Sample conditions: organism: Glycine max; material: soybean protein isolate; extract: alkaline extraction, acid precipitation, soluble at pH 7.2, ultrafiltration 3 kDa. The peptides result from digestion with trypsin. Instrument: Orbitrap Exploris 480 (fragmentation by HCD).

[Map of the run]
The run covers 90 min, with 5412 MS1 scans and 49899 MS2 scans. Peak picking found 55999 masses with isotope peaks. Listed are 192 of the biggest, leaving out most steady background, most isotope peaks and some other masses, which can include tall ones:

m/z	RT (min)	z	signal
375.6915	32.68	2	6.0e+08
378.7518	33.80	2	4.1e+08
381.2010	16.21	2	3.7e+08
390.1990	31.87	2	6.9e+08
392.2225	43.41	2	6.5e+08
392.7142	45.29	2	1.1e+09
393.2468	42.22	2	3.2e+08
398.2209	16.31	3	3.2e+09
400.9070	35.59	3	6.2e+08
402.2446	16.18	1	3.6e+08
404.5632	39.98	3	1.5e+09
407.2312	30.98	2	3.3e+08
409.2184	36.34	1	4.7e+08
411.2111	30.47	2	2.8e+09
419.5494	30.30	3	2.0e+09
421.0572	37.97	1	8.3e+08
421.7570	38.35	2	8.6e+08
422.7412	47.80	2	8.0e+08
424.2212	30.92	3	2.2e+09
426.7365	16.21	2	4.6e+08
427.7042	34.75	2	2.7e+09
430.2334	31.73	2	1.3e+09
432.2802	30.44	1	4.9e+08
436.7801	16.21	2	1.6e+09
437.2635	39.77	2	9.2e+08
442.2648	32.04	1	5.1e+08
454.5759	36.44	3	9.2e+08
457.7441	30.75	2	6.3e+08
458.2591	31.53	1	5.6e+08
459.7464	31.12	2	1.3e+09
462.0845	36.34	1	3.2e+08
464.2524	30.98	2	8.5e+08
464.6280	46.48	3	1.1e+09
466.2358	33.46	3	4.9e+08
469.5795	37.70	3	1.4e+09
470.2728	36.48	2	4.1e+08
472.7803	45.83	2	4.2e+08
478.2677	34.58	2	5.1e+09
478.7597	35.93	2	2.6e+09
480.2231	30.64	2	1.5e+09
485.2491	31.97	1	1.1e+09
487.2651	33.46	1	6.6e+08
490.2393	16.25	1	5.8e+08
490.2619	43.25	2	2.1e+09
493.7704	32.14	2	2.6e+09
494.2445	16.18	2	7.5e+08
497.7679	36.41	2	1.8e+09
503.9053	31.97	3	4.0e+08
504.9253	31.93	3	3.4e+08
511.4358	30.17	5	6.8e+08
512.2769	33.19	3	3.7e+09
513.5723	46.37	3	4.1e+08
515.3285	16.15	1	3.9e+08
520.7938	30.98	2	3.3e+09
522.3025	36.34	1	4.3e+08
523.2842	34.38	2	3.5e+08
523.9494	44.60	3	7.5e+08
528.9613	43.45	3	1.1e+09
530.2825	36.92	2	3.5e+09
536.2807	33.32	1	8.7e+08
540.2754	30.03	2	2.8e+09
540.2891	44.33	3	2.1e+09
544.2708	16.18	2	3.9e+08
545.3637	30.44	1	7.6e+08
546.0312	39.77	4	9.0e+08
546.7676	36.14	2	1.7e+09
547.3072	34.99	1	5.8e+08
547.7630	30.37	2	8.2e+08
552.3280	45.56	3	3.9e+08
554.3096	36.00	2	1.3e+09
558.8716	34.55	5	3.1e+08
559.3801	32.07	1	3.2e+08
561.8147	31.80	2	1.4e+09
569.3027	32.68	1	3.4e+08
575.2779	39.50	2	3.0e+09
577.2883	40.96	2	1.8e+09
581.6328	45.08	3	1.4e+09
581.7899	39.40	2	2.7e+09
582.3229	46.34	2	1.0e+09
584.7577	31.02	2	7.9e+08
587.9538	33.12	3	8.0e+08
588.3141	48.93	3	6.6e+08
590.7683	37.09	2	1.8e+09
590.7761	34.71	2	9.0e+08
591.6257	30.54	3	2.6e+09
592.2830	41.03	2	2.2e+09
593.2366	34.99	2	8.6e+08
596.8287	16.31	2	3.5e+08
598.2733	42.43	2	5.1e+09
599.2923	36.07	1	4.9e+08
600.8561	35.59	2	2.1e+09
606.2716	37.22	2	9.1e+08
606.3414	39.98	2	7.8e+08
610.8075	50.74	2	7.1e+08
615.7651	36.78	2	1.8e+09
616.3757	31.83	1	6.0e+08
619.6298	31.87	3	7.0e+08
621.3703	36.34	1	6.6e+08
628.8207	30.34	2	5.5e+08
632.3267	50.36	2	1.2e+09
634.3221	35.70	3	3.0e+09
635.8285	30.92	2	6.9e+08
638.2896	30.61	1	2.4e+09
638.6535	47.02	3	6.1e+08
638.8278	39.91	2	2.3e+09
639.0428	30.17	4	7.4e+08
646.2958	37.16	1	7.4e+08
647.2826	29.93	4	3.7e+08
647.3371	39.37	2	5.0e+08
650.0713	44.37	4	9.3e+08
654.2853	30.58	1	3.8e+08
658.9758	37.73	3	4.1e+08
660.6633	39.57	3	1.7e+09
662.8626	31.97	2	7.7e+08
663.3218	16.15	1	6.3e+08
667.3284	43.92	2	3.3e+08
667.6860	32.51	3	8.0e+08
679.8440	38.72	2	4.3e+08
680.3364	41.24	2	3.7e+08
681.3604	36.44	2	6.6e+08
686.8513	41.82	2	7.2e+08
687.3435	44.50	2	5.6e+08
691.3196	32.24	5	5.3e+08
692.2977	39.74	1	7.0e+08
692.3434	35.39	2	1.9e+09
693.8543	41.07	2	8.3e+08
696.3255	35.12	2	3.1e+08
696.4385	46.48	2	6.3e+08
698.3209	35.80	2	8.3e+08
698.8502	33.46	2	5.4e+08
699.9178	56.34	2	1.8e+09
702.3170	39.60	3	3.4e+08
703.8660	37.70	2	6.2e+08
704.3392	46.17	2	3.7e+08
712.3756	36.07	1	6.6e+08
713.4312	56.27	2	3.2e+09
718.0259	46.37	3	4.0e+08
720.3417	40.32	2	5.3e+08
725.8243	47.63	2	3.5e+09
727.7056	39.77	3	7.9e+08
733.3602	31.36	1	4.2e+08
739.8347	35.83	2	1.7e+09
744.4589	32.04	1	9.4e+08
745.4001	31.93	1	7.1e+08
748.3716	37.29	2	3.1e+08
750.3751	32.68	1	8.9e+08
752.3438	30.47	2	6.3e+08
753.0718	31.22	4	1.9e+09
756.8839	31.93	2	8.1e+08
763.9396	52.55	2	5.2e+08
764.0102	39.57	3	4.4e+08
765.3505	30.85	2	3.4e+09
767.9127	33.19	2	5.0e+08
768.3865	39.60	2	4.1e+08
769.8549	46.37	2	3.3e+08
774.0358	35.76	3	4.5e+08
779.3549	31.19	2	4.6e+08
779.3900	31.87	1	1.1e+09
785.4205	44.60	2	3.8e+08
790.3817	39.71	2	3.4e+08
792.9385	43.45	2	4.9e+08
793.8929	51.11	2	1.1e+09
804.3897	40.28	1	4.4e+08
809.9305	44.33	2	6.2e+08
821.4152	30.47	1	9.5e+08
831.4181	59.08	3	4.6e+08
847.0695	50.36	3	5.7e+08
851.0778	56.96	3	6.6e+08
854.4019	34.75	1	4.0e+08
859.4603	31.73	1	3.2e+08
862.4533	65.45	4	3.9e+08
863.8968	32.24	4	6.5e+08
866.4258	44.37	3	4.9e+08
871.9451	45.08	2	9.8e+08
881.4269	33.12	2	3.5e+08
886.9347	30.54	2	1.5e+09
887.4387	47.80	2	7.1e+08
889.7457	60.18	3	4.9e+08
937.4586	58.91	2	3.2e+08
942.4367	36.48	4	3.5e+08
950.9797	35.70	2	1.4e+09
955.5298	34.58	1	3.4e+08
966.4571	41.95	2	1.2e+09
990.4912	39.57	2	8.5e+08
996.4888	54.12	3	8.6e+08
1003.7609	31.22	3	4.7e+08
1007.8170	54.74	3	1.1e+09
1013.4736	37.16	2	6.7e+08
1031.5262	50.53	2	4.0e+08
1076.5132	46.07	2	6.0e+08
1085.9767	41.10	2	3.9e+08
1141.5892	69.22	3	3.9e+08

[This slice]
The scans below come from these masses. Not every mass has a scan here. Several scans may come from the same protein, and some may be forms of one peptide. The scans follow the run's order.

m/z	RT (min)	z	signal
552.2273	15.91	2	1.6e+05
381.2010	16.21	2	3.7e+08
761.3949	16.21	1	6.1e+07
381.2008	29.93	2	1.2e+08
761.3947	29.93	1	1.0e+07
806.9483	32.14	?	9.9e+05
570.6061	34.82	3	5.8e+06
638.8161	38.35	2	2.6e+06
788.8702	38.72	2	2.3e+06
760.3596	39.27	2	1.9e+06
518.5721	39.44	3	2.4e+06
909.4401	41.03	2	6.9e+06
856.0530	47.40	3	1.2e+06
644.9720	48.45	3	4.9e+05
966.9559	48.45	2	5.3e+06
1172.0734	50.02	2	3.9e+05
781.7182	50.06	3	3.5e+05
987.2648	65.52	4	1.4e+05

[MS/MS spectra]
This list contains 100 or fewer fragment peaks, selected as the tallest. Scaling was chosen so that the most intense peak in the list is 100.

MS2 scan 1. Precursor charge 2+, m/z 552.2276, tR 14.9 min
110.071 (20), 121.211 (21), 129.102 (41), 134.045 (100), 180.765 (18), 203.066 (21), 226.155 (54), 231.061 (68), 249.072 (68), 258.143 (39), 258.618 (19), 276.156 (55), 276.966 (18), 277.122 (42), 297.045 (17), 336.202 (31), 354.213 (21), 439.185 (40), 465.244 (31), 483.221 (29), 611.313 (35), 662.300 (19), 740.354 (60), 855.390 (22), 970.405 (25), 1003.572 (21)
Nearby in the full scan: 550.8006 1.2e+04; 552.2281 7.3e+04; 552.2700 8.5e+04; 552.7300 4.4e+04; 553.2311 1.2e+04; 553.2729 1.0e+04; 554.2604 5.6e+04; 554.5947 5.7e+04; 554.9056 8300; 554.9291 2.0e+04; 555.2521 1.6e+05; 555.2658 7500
Candidate sequences:
- KPQQEEDDD	confident, 99%
Ions assigned: 134.045 = y1 | 249.072 = y2 | 226.155 = b2 | 354.213 = b3 | 611.313 = b5 | 740.354 = b6 | 855.390 = b7 | 970.405 = b8 | 231.061 = y2-18 | 336.202 = b3-18 | 465.244 = b4-17 | 483.221 = int PQQE

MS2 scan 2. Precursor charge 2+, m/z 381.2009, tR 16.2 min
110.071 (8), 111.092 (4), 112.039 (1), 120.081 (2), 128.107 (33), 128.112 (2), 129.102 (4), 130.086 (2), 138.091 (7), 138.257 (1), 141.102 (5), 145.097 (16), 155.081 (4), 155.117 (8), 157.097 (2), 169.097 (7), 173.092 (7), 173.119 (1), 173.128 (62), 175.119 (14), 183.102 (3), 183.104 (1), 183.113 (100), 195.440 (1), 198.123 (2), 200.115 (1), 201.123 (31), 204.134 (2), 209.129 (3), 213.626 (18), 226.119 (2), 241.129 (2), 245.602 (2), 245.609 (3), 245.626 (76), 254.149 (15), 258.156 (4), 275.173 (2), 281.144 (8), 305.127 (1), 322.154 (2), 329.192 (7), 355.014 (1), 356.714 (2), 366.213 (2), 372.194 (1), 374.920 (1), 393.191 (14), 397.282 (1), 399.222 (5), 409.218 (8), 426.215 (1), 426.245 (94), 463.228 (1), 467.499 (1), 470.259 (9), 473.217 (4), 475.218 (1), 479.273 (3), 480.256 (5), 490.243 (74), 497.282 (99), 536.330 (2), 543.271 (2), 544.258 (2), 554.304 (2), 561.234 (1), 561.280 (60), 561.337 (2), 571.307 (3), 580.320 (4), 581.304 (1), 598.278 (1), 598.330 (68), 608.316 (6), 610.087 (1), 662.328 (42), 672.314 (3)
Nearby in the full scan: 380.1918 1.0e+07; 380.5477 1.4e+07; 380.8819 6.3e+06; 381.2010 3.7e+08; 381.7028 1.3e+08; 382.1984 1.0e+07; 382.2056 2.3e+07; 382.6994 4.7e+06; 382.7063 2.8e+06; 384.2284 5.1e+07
Candidate sequences:
- VTAPAM(+15.99)R	confident, 99%
Ions assigned: 175.119 = y1 | 322.154 = y2 | 393.191 = y3 | 490.243 = y4 | 245.626 = y4^2 | 561.280 = y5 | 281.144 = y5^2 | 662.328 = y6 | 201.123 = b2 | 258.156 = y2-64 | 305.127 = y2-17 | 329.192 = y3-64 | 426.245 = y4-64 | 473.217 = y4-17 | 213.626 = y4-64^2 | 497.282 = y5-64 | 544.258 = y5-17 | 598.330 = y6-64 | 183.113 = b2-18 | 254.149 = b3-18 | 173.128 = a2 | 372.194 = p-18^2 | 141.102 = int AP-28 | 145.097 = int TA-28 | 155.081 = int TA-18 | 169.097 = int AP | 173.092 = int TA

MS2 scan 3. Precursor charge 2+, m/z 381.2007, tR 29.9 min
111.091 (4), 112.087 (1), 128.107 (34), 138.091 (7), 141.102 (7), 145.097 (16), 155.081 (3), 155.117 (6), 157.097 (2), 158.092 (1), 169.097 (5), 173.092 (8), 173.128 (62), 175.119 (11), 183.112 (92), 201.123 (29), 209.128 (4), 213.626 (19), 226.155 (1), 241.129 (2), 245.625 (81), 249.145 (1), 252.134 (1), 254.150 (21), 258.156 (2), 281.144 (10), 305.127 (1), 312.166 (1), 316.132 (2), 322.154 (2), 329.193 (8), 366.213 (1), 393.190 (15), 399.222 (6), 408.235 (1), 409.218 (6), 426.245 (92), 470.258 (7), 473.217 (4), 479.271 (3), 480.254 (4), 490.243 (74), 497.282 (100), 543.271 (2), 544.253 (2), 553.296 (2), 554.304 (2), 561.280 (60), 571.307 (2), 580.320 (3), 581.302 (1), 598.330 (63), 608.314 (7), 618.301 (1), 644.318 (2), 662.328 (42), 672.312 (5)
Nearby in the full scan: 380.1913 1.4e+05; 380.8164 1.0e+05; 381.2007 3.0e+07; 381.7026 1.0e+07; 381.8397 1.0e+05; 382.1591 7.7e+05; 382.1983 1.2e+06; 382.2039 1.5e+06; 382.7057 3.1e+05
The same precursor as scan 2, but 14 min later. The peaks in common include scan 2's y1, y2, y3, y4, y4^2, y5, y5^2 and y6.
Candidate sequences:
- VTAPAM(+15.99)R	confident, 99%
Ions assigned: 175.119 = y1 | 322.154 = y2 | 393.190 = y3 | 490.243 = y4 | 245.625 = y4^2 | 561.280 = y5 | 281.144 = y5^2 | 662.328 = y6 | 201.123 = b2 | 158.092 = y1-17 | 258.156 = y2-64 | 305.127 = y2-17 | 329.193 = y3-64 | 426.245 = y4-64 | 473.217 = y4-17 | 213.626 = y4-64^2 | 497.282 = y5-64 | 544.253 = y5-17 | 249.145 = y5-64^2 | 598.330 = y6-64 | 644.318 = y6-18 | 183.112 = b2-18 | 254.150 = b3-18 | 173.128 = a2 | 141.102 = int AP-28 | 145.097 = int TA-28 | 155.081 = int TA-18 | 169.097 = int AP | 173.092 = int TA | 316.132 = int PAM(+15.99) | 112.087 = R-17 immonium

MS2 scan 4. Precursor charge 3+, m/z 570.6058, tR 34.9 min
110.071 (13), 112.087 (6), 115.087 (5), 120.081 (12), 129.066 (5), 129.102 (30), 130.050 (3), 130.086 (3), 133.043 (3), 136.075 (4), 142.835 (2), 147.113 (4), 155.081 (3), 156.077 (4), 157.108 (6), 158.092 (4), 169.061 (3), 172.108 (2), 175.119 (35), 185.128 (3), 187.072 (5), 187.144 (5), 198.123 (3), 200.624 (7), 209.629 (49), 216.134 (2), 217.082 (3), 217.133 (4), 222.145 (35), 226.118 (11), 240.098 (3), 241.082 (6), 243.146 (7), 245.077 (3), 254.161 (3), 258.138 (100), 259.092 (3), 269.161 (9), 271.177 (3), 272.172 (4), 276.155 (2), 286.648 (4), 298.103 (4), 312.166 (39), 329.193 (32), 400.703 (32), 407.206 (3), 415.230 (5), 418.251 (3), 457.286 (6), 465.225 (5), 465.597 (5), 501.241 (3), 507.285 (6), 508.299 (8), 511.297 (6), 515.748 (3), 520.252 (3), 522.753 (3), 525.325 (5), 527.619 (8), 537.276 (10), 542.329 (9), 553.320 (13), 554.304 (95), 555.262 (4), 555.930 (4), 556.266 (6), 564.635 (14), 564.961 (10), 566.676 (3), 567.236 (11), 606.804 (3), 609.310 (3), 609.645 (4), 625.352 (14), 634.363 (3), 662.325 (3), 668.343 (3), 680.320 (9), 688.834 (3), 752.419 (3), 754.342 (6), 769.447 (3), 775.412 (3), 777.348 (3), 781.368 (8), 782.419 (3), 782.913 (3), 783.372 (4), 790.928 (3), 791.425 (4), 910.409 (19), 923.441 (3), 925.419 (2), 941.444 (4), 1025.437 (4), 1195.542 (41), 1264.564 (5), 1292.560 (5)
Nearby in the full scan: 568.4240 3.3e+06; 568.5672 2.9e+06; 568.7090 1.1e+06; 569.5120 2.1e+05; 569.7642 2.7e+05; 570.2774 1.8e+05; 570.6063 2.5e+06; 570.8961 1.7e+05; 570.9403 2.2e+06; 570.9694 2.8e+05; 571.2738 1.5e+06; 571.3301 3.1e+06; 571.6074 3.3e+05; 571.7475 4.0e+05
Candidate sequences:
- RSRN(+0.98)GIDETIC(+57.02)TMR	confident, 99%
Ions assigned: 175.119 = y1 | 407.206 = y3 | 567.236 = y4 | 680.320 = y5 | 781.368 = y6 | 910.409 = y7 | 1025.437 = y8 | 1195.542 = y10 | 777.348 = y13^2 | 200.624 = b3^2 | 258.138 = b4^2 | 286.648 = b5^2 | 400.703 = b7^2 | 465.225 = b8^2 | 515.748 = b9^2 | 157.108 = y1-18 | 158.092 = y1-17 | 1292.560 = y11-18 | 555.262 = b5-17 | 668.343 = b6-17 | 783.372 = b7-17 | 112.087 = R-17 immonium | 133.043 = C(cam) immonium

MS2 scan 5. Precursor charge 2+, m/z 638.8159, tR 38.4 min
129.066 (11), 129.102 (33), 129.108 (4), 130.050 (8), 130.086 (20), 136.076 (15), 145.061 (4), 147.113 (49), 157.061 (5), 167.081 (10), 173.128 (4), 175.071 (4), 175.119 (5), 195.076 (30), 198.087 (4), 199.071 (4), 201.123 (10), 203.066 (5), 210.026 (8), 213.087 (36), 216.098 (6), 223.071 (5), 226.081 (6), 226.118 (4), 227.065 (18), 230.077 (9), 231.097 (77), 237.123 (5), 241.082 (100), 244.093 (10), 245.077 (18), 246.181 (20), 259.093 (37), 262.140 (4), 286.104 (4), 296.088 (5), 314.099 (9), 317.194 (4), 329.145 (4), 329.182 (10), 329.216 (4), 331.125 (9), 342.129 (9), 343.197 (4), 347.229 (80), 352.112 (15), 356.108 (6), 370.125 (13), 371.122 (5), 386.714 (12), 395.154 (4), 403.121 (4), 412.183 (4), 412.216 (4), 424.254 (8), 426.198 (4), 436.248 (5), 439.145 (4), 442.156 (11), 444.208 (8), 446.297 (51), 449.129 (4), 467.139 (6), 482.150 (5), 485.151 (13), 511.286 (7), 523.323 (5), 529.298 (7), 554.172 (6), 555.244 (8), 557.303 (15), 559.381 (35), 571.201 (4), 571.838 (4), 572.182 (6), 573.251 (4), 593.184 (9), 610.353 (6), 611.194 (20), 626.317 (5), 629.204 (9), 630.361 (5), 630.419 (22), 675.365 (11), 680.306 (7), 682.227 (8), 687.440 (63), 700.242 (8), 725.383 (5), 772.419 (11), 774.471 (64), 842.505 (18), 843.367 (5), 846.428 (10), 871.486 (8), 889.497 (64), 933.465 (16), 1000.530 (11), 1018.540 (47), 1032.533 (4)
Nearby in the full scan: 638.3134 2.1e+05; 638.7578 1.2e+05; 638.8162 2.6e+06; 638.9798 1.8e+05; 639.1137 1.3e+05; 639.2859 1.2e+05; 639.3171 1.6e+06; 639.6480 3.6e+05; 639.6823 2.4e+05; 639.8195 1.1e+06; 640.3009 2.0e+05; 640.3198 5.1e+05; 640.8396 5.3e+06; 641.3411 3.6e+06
Candidate sequences:
- EEEDSGAIVTVK	confident, 99%
Ions assigned: 147.113 = y1 | 246.181 = y2 | 347.229 = y3 | 446.297 = y4 | 559.381 = y5 | 630.419 = y6 | 687.440 = y7 | 774.471 = y8 | 889.497 = y9 | 1018.540 = y10 | 259.093 = b2 | 129.102 = y1-18 | 130.086 = y1-17 | 329.216 = y3-18 | 871.486 = y9-18 | 436.248 = y9-18^2 | 1000.530 = y10-18 | 241.082 = b2-18 | 370.125 = b3-18 | 485.151 = b4-18 | 572.182 = b5-18 | 629.204 = b6-18 | 700.242 = b7-18 | 231.097 = a2 | 129.066 = int GA | 145.061 = int SG | 173.128 = int VT-28 | 175.071 = int DS-28 | 198.087 = int SGA-18 | 201.123 = int VT | 203.066 = int DS | 216.098 = int SGA | 227.065 = int ED-18 | 245.077 = int ED | 329.182 = int SGAI | 331.125 = int DSGA

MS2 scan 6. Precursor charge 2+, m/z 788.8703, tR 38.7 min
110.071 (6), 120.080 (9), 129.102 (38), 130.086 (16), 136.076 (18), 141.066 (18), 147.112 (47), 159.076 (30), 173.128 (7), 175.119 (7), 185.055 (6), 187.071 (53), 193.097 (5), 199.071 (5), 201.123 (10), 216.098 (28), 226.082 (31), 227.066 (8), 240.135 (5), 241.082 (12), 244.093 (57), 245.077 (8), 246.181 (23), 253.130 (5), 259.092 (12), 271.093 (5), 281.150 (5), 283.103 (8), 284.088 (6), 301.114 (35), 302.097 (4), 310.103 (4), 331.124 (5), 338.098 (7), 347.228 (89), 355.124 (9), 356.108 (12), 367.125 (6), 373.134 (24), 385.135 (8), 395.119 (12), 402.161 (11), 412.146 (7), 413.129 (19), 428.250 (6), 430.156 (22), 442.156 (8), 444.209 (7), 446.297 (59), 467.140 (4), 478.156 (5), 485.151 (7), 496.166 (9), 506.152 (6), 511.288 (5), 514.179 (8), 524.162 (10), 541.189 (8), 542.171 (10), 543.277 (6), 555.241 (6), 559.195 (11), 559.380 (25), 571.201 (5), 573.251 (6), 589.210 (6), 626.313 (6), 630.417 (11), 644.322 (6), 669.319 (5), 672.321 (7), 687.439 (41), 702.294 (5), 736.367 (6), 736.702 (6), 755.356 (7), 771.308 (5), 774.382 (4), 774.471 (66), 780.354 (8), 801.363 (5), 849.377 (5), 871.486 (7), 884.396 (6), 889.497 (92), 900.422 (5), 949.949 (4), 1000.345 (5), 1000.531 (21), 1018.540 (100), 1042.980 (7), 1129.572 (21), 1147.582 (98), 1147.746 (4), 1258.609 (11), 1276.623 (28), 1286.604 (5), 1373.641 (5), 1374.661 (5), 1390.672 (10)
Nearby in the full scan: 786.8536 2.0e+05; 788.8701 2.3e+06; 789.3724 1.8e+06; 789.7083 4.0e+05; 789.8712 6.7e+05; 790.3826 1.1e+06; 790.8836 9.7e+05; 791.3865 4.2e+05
Against scan 5, this peptide measures about 300.11 Da heavier. Recurring here: that scan's y3, y4, y5, y6, y7, y8, y9 and y10. Moved by the same mass: that scan's b2 to 559.195 (b5 here).
Candidate sequences:
- GENEEEDSGAIVTVK	confident, 99%
Ions assigned: 147.112 = y1 | 246.181 = y2 | 347.228 = y3 | 446.297 = y4 | 559.380 = y5 | 630.417 = y6 | 687.439 = y7 | 774.471 = y8 | 889.497 = y9 | 1018.540 = y10 | 1147.582 = y11 | 1276.623 = y12 | 1390.672 = y13 | 187.071 = b2 | 301.114 = b3 | 430.156 = b4 | 559.195 = b5 | 129.102 = y1-18 | 130.086 = y1-17 | 871.486 = y9-18 | 1000.531 = y10-18 | 1129.572 = y11-18 | 1258.609 = y12-18 | 1373.641 = y13-17 | 283.103 = b3-18 | 284.088 = b3-17 | 412.146 = b4-18 | 413.129 = b4-17 | 541.189 = b5-18 | 542.171 = b5-17 | 1000.345 = b10-18 | 159.076 = a2 | 402.161 = a4 | 780.354 = p-17^2 | 173.128 = int VT-28 | 201.123 = int VT | 216.098 = int SGA | 226.082 = int EN-18 | 227.066 = int ED-18 | 241.082 = int EE-18 | 244.093 = int EN | 245.077 = int ED | 259.092 = int EE | 331.124 = int DSGA | 355.124 = int ENE-18 | 373.134 = int ENE

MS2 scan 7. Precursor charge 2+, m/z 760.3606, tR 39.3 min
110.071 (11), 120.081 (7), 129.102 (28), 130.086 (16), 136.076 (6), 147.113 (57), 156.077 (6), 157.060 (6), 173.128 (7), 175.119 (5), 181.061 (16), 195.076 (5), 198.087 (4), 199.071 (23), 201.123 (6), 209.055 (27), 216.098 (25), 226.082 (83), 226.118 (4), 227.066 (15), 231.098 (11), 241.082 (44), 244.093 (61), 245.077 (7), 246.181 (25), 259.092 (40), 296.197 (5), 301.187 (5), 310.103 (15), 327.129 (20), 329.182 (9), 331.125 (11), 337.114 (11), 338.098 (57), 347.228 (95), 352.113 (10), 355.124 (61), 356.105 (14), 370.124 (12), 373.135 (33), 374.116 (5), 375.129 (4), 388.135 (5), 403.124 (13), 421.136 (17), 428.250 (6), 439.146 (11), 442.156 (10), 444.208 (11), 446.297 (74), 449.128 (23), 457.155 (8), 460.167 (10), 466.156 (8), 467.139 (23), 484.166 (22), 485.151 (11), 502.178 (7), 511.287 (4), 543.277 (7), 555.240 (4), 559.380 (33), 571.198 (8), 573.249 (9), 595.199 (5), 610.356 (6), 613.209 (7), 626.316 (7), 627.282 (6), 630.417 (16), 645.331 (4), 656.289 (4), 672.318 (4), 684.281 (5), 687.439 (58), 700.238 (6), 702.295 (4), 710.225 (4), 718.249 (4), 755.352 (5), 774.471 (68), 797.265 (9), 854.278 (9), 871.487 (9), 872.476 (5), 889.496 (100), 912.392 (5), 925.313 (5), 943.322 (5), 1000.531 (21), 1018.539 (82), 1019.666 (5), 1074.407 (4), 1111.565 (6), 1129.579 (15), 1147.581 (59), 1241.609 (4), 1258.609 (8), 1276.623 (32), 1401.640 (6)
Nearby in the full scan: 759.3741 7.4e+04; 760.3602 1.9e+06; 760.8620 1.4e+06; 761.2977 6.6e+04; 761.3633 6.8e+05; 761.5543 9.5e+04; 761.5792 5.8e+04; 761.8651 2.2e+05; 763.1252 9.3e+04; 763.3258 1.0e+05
Compared with scan 6, the neutral mass is about 57.02 Da lighter. Shared peaks include scan 6's y5, y6, y7, y8, y9, y10, y11 and y12. Shifted by that mass: scan 6's b3 to 244.093 (b2 here), b4 to 373.135 (b3 here), b5 to 502.178 (b4 here).
Candidate sequences:
- ENEEEDSGAIVTVK	confident, 99%
Ions assigned: 147.113 = y1 | 246.181 = y2 | 347.228 = y3 | 446.297 = y4 | 559.380 = y5 | 630.417 = y6 | 687.439 = y7 | 774.471 = y8 | 889.496 = y9 | 1018.539 = y10 | 1147.581 = y11 | 1276.623 = y12 | 244.093 = b2 | 373.135 = b3 | 502.178 = b4 | 129.102 = y1-18 | 130.086 = y1-17 | 871.487 = y9-18 | 872.476 = y9-17 | 1000.531 = y10-18 | 1129.579 = y11-18 | 1258.609 = y12-18 | 226.082 = b2-18 | 227.066 = b2-17 | 355.124 = b3-18 | 356.105 = b3-17 | 484.166 = b4-18 | 485.151 = b4-17 | 613.209 = b5-18 | 943.322 = b9-18 | 216.098 = a2 | 173.128 = int VT-28 | 201.123 = int VT | 231.098 = int EE-28 | 241.082 = int EE-18 | 245.077 = int ED | 259.092 = int EE | 329.182 = int SGAI | 331.125 = int DSGA | 370.124 = int EEE-18 | 374.116 = int EED | 388.135 = int EEE

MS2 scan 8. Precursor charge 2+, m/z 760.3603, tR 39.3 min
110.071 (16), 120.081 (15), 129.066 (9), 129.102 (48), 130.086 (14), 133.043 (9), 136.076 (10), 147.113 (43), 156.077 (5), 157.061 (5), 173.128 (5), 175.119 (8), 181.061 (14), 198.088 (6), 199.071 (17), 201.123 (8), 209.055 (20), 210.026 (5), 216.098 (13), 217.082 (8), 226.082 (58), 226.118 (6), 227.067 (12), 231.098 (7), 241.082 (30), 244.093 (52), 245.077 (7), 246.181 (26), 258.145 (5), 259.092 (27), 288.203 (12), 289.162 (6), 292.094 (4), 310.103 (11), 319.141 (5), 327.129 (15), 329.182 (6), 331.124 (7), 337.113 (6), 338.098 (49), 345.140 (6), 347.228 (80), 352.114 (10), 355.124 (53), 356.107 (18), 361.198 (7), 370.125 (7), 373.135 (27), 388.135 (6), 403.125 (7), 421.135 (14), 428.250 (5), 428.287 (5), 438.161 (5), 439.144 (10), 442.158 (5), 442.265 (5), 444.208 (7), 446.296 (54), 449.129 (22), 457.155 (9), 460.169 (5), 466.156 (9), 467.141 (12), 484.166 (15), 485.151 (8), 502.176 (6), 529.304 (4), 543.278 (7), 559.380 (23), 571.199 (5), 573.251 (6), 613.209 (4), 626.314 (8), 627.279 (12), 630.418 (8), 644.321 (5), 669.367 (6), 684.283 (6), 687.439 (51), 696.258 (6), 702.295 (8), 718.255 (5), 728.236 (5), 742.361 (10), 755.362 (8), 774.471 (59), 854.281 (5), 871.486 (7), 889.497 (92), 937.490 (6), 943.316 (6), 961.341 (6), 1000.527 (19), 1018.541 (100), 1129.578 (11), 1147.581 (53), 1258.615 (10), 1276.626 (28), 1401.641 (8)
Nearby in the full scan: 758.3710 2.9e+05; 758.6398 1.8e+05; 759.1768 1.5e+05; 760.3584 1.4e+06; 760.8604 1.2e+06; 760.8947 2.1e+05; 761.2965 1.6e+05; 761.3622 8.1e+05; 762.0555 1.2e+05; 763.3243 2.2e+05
Same precursor as scan 7 and at about the same time. Shared peaks include that scan's y5, y6, y7, y8, y9, y10, y11 and y12.
Candidate sequences:
- ENEEEDSGAIVTVK	confident, 99%
Ions assigned: 147.113 = y1 | 246.181 = y2 | 347.228 = y3 | 446.296 = y4 | 559.380 = y5 | 630.418 = y6 | 687.439 = y7 | 774.471 = y8 | 889.497 = y9 | 1018.541 = y10 | 1147.581 = y11 | 1276.626 = y12 | 244.093 = b2 | 373.135 = b3 | 502.176 = b4 | 961.341 = b9 | 129.102 = y1-18 | 130.086 = y1-17 | 428.287 = y4-18 | 871.486 = y9-18 | 1000.527 = y10-18 | 1129.578 = y11-18 | 1258.615 = y12-18 | 226.082 = b2-18 | 227.067 = b2-17 | 355.124 = b3-18 | 356.107 = b3-17 | 484.166 = b4-18 | 485.151 = b4-17 | 613.209 = b5-18 | 728.236 = b6-18 | 216.098 = a2 | 345.140 = a3 | 129.066 = int GA | 173.128 = int VT-28 | 201.123 = int VT | 217.082 = int ED-28 | 231.098 = int EE-28 | 241.082 = int EE-18 | 245.077 = int ED | 259.092 = int EE | 329.182 = int SGAI | 331.124 = int DSGA | 370.125 = int EEE-18 | 388.135 = int EEE

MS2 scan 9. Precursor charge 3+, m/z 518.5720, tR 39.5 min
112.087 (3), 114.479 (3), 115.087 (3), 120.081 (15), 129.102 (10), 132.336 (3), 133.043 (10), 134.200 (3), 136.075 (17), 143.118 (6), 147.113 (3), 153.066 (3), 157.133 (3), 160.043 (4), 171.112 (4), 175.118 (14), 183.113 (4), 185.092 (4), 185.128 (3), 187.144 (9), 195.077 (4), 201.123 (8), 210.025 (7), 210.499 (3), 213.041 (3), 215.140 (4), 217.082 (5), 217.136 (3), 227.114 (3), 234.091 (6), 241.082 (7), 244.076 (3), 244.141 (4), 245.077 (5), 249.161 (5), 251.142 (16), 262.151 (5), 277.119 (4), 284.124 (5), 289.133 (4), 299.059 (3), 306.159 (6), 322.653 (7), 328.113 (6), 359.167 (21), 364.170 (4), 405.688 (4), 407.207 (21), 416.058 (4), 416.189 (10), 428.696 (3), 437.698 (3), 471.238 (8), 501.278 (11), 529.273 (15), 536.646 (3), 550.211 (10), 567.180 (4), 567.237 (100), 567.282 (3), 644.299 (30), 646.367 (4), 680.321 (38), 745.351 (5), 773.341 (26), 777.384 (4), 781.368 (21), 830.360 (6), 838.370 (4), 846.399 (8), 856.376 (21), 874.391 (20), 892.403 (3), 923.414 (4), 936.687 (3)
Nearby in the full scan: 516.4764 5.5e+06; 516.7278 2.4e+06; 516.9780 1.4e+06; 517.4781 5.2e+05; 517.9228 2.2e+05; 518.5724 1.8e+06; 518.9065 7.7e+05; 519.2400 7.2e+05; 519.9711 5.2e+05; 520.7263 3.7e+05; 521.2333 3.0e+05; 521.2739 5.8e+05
Against scan 4, this peptide measures about 156.10 Da lighter. Recurring here: that scan's y1, y3, y4, y5 and y6. Moved by the same mass, divided by the ion's charge: that scan's b7^2 to 322.653 (b6^2 here), b9^2 to 437.698 (b8^2 here).
Candidate sequences:
- SRN(+0.98)GIDETIC(+57.02)TMR	confident, 99%
Ions assigned: 175.118 = y1 | 306.159 = y2 | 407.207 = y3 | 567.237 = y4 | 284.124 = y4^2 | 680.321 = y5 | 781.368 = y6 | 244.141 = b2 | 359.167 = b3 | 416.189 = b4 | 529.273 = b5 | 644.299 = b6 | 322.653 = b6^2 | 773.341 = b7 | 874.391 = b8 | 437.698 = b8^2 | 289.133 = y2-17 | 550.211 = y4-17 | 892.403 = y7-18 | 227.114 = b2-17 | 856.376 = b8-18 | 428.696 = b8-18^2 | 501.278 = a5 | 745.351 = a7 | 846.399 = a8 | 143.118 = int GI-28 | 171.112 = int GI | 187.144 = int TI-28 | 215.140 = int TI | 217.082 = int DE-28 | 245.077 = int DE | 112.087 = R-17 immonium | 133.043 = C(cam) immonium

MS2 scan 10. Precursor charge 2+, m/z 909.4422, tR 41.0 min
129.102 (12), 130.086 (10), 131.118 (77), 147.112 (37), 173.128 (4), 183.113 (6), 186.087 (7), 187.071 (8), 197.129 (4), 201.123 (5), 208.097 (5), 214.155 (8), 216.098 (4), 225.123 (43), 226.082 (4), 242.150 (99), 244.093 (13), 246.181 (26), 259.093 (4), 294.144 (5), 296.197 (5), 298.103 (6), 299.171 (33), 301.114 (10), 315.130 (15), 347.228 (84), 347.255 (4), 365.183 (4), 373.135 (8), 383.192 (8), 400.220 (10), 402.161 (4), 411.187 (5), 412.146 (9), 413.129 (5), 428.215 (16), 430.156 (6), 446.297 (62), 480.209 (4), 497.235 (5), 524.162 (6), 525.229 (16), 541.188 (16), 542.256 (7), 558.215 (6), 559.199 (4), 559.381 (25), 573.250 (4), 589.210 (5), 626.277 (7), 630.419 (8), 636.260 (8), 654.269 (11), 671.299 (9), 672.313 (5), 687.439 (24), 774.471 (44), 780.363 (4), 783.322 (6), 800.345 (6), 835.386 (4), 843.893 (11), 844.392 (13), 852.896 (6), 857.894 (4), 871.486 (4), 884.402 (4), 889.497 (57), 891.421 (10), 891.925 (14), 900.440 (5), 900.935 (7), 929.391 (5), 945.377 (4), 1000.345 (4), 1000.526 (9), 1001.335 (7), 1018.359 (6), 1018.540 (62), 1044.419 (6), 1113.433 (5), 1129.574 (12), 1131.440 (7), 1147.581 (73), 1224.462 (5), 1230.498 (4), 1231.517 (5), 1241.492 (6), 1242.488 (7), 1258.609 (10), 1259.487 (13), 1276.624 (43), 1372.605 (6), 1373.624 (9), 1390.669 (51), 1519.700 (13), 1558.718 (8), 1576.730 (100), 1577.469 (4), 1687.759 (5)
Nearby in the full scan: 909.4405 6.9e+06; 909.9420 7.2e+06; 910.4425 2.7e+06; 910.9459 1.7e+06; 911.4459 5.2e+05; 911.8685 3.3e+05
Relative to scan 6, this peptide measures about 241.14 Da heavier. Shared peaks include scan 6's y6, y7, y8, y9, y10, y11, y12 and y13. Moved by the same mass: that scan's b2 to 428.215 (b4 here), b3 to 542.256 (b5 here), b4 to 671.299 (b6 here), b5 to 800.345 (b7 here).
Candidate sequences:
- LQGENEEEDSGAIVTVK	confident, 99%
Ions assigned: 147.112 = y1 | 246.181 = y2 | 347.228 = y3 | 446.297 = y4 | 559.381 = y5 | 630.419 = y6 | 687.439 = y7 | 774.471 = y8 | 889.497 = y9 | 1018.540 = y10 | 1147.581 = y11 | 1276.624 = y12 | 1390.669 = y13 | 1519.700 = y14 | 1576.730 = y15 | 852.896 = y16^2 | 242.150 = b2 | 299.171 = b3 | 428.215 = b4 | 542.256 = b5 | 671.299 = b6 | 800.345 = b7 | 929.391 = b8 | 1044.419 = b9 | 1131.440 = b10 | 129.102 = y1-18 | 130.086 = y1-17 | 871.486 = y9-18 | 1000.526 = y10-18 | 1129.574 = y11-18 | 1258.609 = y12-18 | 1558.718 = y15-18 | 780.363 = y15-17^2 | 1687.759 = y16-17 | 843.893 = y16-18^2 | 844.392 = y16-17^2 | 225.123 = b2-17 | 411.187 = b4-17 | 525.229 = b5-17 | 654.269 = b6-17 | 783.322 = b7-17 | 1113.433 = b10-18 | 1241.492 = b12-18 | 214.155 = a2 | 400.220 = a4 | 900.440 = p-18^2 | 900.935 = p-17^2 | 173.128 = int VT-28 | 183.113 = int VT-18 | 186.087 = int QG | 187.071 = int GE | 201.123 = int VT | 216.098 = int SGA | 226.082 = int EN-18 | 244.093 = int EN | 259.093 = int EE | 301.114 = int GEN | 315.130 = int QGE | 373.135 = int ENE | 430.156 = int GENE | 1242.488 = b12-18 M+1

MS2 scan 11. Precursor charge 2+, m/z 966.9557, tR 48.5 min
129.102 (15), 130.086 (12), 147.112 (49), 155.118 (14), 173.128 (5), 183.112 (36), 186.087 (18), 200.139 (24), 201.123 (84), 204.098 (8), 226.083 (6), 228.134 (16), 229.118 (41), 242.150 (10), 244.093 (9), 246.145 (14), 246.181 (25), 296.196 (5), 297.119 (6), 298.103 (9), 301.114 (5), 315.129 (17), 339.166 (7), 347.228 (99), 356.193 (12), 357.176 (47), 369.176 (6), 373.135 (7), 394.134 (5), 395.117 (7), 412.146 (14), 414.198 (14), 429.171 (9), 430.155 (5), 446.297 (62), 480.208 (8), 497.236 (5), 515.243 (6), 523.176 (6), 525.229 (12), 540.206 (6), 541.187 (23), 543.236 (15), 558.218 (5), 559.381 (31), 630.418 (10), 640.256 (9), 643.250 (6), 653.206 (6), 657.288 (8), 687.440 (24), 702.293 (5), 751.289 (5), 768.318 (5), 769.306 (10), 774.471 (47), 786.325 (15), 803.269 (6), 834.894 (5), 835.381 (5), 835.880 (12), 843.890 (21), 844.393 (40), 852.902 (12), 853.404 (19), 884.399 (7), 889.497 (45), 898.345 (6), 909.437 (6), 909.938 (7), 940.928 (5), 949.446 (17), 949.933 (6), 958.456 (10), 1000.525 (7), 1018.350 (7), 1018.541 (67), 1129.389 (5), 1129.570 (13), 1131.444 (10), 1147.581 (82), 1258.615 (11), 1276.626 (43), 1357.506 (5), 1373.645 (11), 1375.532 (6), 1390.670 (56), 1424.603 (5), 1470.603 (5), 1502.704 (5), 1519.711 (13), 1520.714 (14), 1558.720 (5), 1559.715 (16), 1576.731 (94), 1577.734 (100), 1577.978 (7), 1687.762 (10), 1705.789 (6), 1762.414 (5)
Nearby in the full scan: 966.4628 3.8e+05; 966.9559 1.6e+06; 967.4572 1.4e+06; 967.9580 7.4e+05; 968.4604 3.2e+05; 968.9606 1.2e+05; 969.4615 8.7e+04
Relative to scan 10, the neutral mass is about 115.03 Da heavier. Recurring here: scan 10's y9, y10, y11, y12, y13, y14, y15 and y16^2. Moved by the same mass: scan 10's b2 to 357.176 (b3 here), b3 to 414.198 (b4 here), b4 to 543.236 (b5 here), b5 to 657.288 (b6 here), b6 to 786.325 (b7 here).
Candidate sequences:
- N(+0.98)LQGENEEEDSGAIVTVK	probable, 95%
Ions assigned: 147.112 = y1 | 246.181 = y2 | 347.228 = y3 | 446.297 = y4 | 559.381 = y5 | 630.418 = y6 | 687.440 = y7 | 774.471 = y8 | 889.497 = y9 | 1018.541 = y10 | 1147.581 = y11 | 1276.626 = y12 | 1390.670 = y13 | 1519.711 = y14 | 1576.731 = y15 | 852.902 = y16^2 | 909.437 = y17^2 | 229.118 = b2 | 357.176 = b3 | 414.198 = b4 | 543.236 = b5 | 657.288 = b6 | 786.325 = b7 | 129.102 = y1-18 | 130.086 = y1-17 | 1000.525 = y10-18 | 1129.570 = y11-18 | 1258.615 = y12-18 | 1373.645 = y13-17 | 1558.720 = y15-18 | 1559.715 = y15-17 | 843.890 = y16-18^2 | 844.393 = y16-17^2 | 339.166 = b3-18 | 525.229 = b5-18 | 640.256 = b6-17 | 768.318 = b7-18 | 769.306 = b7-17 | 898.345 = b8-17 | 1357.506 = b13-17 | 201.123 = a2 | 515.243 = a5 | 186.087 = int QG | 226.083 = int EN-18 | 242.150 = int LQ | 244.093 = int EN | 297.119 = int QGE-18 | 301.114 = int GEN | 315.129 = int QGE | 373.135 = int ENE | 429.171 = int QGEN | 430.155 = int GENE | 853.404 = y16^2 M+1 | 909.938 = y17^2 M+1 | 1520.714 = y14 M+1 | 1577.734 = y15 M+1

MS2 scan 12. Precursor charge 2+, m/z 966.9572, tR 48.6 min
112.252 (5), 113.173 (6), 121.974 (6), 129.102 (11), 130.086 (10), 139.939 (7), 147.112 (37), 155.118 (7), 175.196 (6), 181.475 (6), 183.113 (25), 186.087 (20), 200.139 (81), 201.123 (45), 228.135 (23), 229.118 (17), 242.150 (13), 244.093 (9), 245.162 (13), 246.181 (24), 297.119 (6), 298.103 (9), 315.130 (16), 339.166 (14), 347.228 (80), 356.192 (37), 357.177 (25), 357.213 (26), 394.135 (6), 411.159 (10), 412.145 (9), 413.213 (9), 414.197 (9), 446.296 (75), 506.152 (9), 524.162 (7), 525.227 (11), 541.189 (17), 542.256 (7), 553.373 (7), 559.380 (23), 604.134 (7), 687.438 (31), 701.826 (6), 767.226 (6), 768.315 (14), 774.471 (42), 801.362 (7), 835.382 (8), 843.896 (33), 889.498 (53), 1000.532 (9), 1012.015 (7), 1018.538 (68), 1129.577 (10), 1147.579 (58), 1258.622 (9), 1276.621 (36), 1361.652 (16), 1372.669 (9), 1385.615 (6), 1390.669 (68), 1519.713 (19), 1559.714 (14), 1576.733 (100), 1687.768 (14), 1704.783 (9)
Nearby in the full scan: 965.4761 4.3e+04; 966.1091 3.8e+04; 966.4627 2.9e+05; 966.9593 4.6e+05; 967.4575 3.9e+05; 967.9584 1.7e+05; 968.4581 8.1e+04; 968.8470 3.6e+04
Candidate sequences:
- NLQGENEEEDSGAIVTVK via the M+1 peak	likely, 80%
- N(+0.98)LQGENEEEDSGAIVTVK	unlikely, 10%
Either deamidation, or the instrument picked a heavier isotope.
Ions assigned (best match): 147.112 = y1 | 246.181 = y2 | 347.228 = y3 | 446.296 = y4 | 559.380 = y5 | 687.438 = y7 | 774.471 = y8 | 889.498 = y9 | 1018.538 = y10 | 1147.579 = y11 | 1276.621 = y12 | 1390.669 = y13 | 1519.713 = y14 | 1576.733 = y15 | 1704.783 = y16 | 228.135 = b2 | 356.192 = b3 | 413.213 = b4 | 542.256 = b5 | 129.102 = y1-18 | 130.086 = y1-17 | 1000.532 = y10-18 | 1129.577 = y11-18 | 1258.622 = y12-18 | 1559.714 = y15-17 | 1687.768 = y16-17 | 843.896 = y16-18^2 | 339.166 = b3-17 | 525.227 = b5-17 | 768.315 = b7-17 | 200.139 = a2 | 183.113 = int VT-18 | 186.087 = int QG | 201.123 = int VT | 242.150 = int LQ | 244.093 = int EN | 297.119 = int QGE-18 | 315.130 = int QGE

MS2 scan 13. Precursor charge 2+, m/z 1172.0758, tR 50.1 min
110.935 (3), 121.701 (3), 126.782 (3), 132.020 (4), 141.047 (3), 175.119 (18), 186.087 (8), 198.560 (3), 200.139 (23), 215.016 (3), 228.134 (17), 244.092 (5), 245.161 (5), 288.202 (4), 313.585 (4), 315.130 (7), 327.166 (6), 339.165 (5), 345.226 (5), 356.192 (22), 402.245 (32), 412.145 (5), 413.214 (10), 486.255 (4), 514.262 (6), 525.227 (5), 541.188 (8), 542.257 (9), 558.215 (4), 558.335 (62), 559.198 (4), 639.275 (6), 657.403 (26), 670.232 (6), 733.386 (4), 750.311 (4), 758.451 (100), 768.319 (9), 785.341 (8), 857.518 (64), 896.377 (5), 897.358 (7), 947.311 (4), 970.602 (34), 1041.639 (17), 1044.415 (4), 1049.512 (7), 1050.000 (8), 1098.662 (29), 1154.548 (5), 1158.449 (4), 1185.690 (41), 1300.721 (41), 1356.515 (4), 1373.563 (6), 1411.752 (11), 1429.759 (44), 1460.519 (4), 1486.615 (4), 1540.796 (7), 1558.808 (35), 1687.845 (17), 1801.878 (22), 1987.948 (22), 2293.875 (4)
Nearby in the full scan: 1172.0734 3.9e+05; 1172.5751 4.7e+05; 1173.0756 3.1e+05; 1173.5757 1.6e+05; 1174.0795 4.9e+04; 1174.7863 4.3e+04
Candidate sequences:
- NLQGENEEEDSGAIVTVK(+27.99)GGLR	probable, 90%
Ions assigned: 175.119 = y1 | 288.202 = y2 | 345.226 = y3 | 402.245 = y4 | 558.335 = y5 | 657.403 = y6 | 758.451 = y7 | 857.518 = y8 | 970.602 = y9 | 1041.639 = y10 | 1098.662 = y11 | 1185.690 = y12 | 1300.721 = y13 | 1429.759 = y14 | 1558.808 = y15 | 1687.845 = y16 | 1801.878 = y17 | 1987.948 = y19 | 228.134 = b2 | 356.192 = b3 | 413.214 = b4 | 542.257 = b5 | 785.341 = b7 | 1158.449 = b10 | 1486.615 = b14 | 1411.752 = y14-18 | 1540.796 = y15-18 | 1049.512 = y20-18^2 | 1050.000 = y20-17^2 | 339.165 = b3-17 | 525.227 = b5-17 | 639.275 = b6-17 | 768.319 = b7-17 | 896.377 = b8-18 | 897.358 = b8-17 | 1356.515 = b13-17 | 200.139 = a2 | 514.262 = a5 | 186.087 = int QG | 244.092 = int EN | 315.130 = int QGE

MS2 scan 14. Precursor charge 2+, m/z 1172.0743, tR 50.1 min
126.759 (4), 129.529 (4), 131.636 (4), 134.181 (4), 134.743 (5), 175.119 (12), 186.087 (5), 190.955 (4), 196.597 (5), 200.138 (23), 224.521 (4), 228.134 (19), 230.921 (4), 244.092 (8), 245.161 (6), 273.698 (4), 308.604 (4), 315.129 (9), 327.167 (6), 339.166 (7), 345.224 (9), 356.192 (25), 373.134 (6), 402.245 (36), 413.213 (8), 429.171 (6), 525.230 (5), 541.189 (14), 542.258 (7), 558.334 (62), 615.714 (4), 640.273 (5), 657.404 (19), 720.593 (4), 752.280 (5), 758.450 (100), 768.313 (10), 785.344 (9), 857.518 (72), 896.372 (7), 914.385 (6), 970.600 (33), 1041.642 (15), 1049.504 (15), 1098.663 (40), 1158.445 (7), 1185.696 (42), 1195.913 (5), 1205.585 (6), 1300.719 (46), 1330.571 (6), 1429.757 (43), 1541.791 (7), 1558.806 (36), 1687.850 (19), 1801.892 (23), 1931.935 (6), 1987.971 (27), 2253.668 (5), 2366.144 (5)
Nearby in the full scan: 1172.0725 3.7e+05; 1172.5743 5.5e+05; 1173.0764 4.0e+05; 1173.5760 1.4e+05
Same precursor as scan 13 and at about the same time. The peaks in common include scan 13's y11, y12, y13, y14, y15, y16, y17 and y19.
Candidate sequences:
- NLQGENEEEDSGAIVTVK(+27.99)GGLR	probable, 90%
Ions assigned: 175.119 = y1 | 345.224 = y3 | 402.245 = y4 | 558.334 = y5 | 657.404 = y6 | 758.450 = y7 | 857.518 = y8 | 970.600 = y9 | 1041.642 = y10 | 1098.663 = y11 | 1185.696 = y12 | 1300.719 = y13 | 1429.757 = y14 | 1558.806 = y15 | 1687.850 = y16 | 1801.892 = y17 | 1987.971 = y19 | 228.134 = b2 | 356.192 = b3 | 413.213 = b4 | 542.258 = b5 | 785.344 = b7 | 914.385 = b8 | 1158.445 = b10 | 1541.791 = y15-17 | 1049.504 = y20-18^2 | 339.166 = b3-17 | 525.230 = b5-17 | 768.313 = b7-17 | 896.372 = b8-18 | 200.138 = a2 | 186.087 = int QG | 244.092 = int EN | 315.129 = int QGE | 373.134 = int ENE | 429.171 = int QGEN

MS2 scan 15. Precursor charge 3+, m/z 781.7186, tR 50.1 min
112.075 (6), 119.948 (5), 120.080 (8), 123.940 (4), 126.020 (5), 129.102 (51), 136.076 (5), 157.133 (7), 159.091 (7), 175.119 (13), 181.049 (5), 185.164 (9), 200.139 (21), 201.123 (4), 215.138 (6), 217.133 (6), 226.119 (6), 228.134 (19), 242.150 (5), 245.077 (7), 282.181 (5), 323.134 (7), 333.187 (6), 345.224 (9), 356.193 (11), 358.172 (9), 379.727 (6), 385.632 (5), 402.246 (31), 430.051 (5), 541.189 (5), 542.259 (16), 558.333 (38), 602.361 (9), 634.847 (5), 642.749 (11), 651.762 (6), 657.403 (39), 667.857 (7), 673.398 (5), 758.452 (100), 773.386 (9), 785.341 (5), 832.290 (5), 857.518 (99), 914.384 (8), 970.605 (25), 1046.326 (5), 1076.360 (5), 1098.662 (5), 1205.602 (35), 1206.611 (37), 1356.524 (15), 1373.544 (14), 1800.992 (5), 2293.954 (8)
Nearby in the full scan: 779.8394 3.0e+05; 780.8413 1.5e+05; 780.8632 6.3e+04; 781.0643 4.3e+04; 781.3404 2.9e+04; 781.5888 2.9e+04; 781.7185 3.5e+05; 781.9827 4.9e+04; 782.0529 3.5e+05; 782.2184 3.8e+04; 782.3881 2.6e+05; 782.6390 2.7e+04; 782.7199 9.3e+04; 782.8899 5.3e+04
Same neutral mass as scan 14, at another charge and at about the same time. Recurring here: that scan's y3, y4, y5, y6, y7, y8, y9 and y11.
Candidate sequences:
- NLQGENEEEDSGAIVTVK(+27.99)GGLR	probable, 90%
Ions assigned: 175.119 = y1 | 345.224 = y3 | 402.246 = y4 | 558.333 = y5 | 657.403 = y6 | 758.452 = y7 | 379.727 = y7^2 | 857.518 = y8 | 970.605 = y9 | 1098.662 = y11 | 228.134 = b2 | 356.193 = b3 | 542.259 = b5 | 785.341 = b7 | 914.384 = b8 | 1373.544 = b13 | 1356.524 = b13-17 | 200.139 = a2 | 201.123 = int VT | 242.150 = int LQ | 245.077 = int ED

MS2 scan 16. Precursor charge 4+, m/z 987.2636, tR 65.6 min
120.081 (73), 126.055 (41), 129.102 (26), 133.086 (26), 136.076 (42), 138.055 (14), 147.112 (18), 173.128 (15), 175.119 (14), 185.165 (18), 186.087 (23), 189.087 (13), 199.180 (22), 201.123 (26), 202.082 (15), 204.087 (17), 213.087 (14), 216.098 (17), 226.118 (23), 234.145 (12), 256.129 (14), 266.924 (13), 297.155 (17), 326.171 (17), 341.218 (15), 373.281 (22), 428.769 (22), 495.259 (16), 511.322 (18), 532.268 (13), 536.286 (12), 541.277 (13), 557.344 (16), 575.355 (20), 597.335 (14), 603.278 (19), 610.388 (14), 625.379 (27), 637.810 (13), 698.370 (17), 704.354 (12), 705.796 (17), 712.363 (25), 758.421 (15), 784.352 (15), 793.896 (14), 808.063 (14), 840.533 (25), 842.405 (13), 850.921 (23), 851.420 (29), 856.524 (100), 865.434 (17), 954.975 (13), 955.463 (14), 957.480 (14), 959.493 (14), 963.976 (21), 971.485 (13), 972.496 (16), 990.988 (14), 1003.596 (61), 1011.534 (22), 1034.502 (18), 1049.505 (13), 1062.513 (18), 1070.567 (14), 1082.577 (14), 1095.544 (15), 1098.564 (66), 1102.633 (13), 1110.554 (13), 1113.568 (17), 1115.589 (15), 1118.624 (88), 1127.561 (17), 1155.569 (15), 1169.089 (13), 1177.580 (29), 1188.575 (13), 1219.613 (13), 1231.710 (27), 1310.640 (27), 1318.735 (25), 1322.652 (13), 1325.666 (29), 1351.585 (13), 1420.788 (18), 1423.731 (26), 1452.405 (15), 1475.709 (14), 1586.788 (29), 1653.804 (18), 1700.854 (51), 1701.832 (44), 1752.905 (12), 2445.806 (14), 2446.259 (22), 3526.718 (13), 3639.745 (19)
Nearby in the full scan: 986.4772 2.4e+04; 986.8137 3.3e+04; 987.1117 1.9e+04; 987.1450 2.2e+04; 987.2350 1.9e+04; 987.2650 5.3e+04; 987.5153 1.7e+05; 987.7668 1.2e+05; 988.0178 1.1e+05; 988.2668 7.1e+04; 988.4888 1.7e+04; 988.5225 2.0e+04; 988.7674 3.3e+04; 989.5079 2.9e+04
Candidate sequences:
- LRQNIGQNSSPDIYNPQAGSITTATSLDFPALW(+15.99)LLK	possible, 40%
- something else	possible, 60%
Ions assigned: 147.112 = y1 | 373.281 = y3 | 575.355 = y4 | 856.524 = y7 | 428.769 = y7^2 | 1003.596 = y8 | 1118.624 = y9 | 1231.710 = y10 | 1318.735 = y11 | 625.379 = b5 | 1011.534 = b9 | 1098.564 = b10 | 1310.640 = b12 | 1423.731 = b13 | 712.363 = b13^2 | 1586.788 = b14 | 793.896 = b14^2 | 1700.854 = b15 | 850.921 = b15^2 | 1127.561 = b21^2 | 129.102 = y1-18 | 557.344 = y4-18 | 495.259 = b4-17 | 541.277 = b10-17^2 | 842.405 = b15-17^2 | 954.975 = b17-17^2 | 1062.513 = b20-17^2 | 1169.089 = b22-18^2 | 1219.613 = b23-18^2 | 1070.567 = a10 | 173.128 = int SI-28 | 186.087 = int GQ | 189.087 = int TS | 201.123 = int SI | 202.082 = int NS | 213.087 = int PD | 216.098 = int AGS | 226.118 = int PQ | 297.155 = int PQA | 326.171 = int PDI | 597.335 = int PALW(+15.99)L | 603.278 = int PDIYN | 120.081 = F immonium | 136.076 = Y immonium | 851.420 = b15^2 M+1

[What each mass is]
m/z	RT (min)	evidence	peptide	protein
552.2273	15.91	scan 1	KPQQEEDDD	GY2
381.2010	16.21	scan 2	VTAPAM(+15.99)R	GY2
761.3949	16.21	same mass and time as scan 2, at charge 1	VTAPAM(+15.99)R	GY2
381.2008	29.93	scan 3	VTAPAM(+15.99)R	GY2
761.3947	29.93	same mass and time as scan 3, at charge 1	VTAPAM(+15.99)R	GY2
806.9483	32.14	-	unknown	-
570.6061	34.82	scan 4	RSRN(+0.98)GIDETIC(+57.02)TMR	GY2
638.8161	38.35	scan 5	EEEDSGAIVTVK	GY2
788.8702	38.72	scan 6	GENEEEDSGAIVTVK	GY2
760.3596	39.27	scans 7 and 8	ENEEEDSGAIVTVK	GY2
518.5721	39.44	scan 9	SRN(+0.98)GIDETIC(+57.02)TMR	GY2 (or a close relative)
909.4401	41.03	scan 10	LQGENEEEDSGAIVTVK	GY2
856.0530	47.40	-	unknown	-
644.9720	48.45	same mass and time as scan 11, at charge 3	N(+0.98)LQGENEEEDSGAIVTVK	GY2
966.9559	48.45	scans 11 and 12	N(+0.98)LQGENEEEDSGAIVTVK	GY2
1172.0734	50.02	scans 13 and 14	NLQGENEEEDSGAIVTVK(+27.99)GGLR	GY2
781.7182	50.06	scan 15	NLQGENEEEDSGAIVTVK(+27.99)GGLR	GY2
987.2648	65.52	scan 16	LRQNIGQNSSPDIYNPQAGSITTATSLDFPALW(+15.99)LLK (only a guess)	GY2, if the peptide is right

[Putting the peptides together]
- Scans 1, 2, 3, 4, 5, 6, 7, 8, 9, 10, 11, 12, 13, 14 and 15: 10 peptides of Glycinin G2 (GY2, P04405). These scans cover residues 239-276 and 297-310 of its 485 residues. 1 of the peptides could also come from a close relative. Scan 16 may belong here too.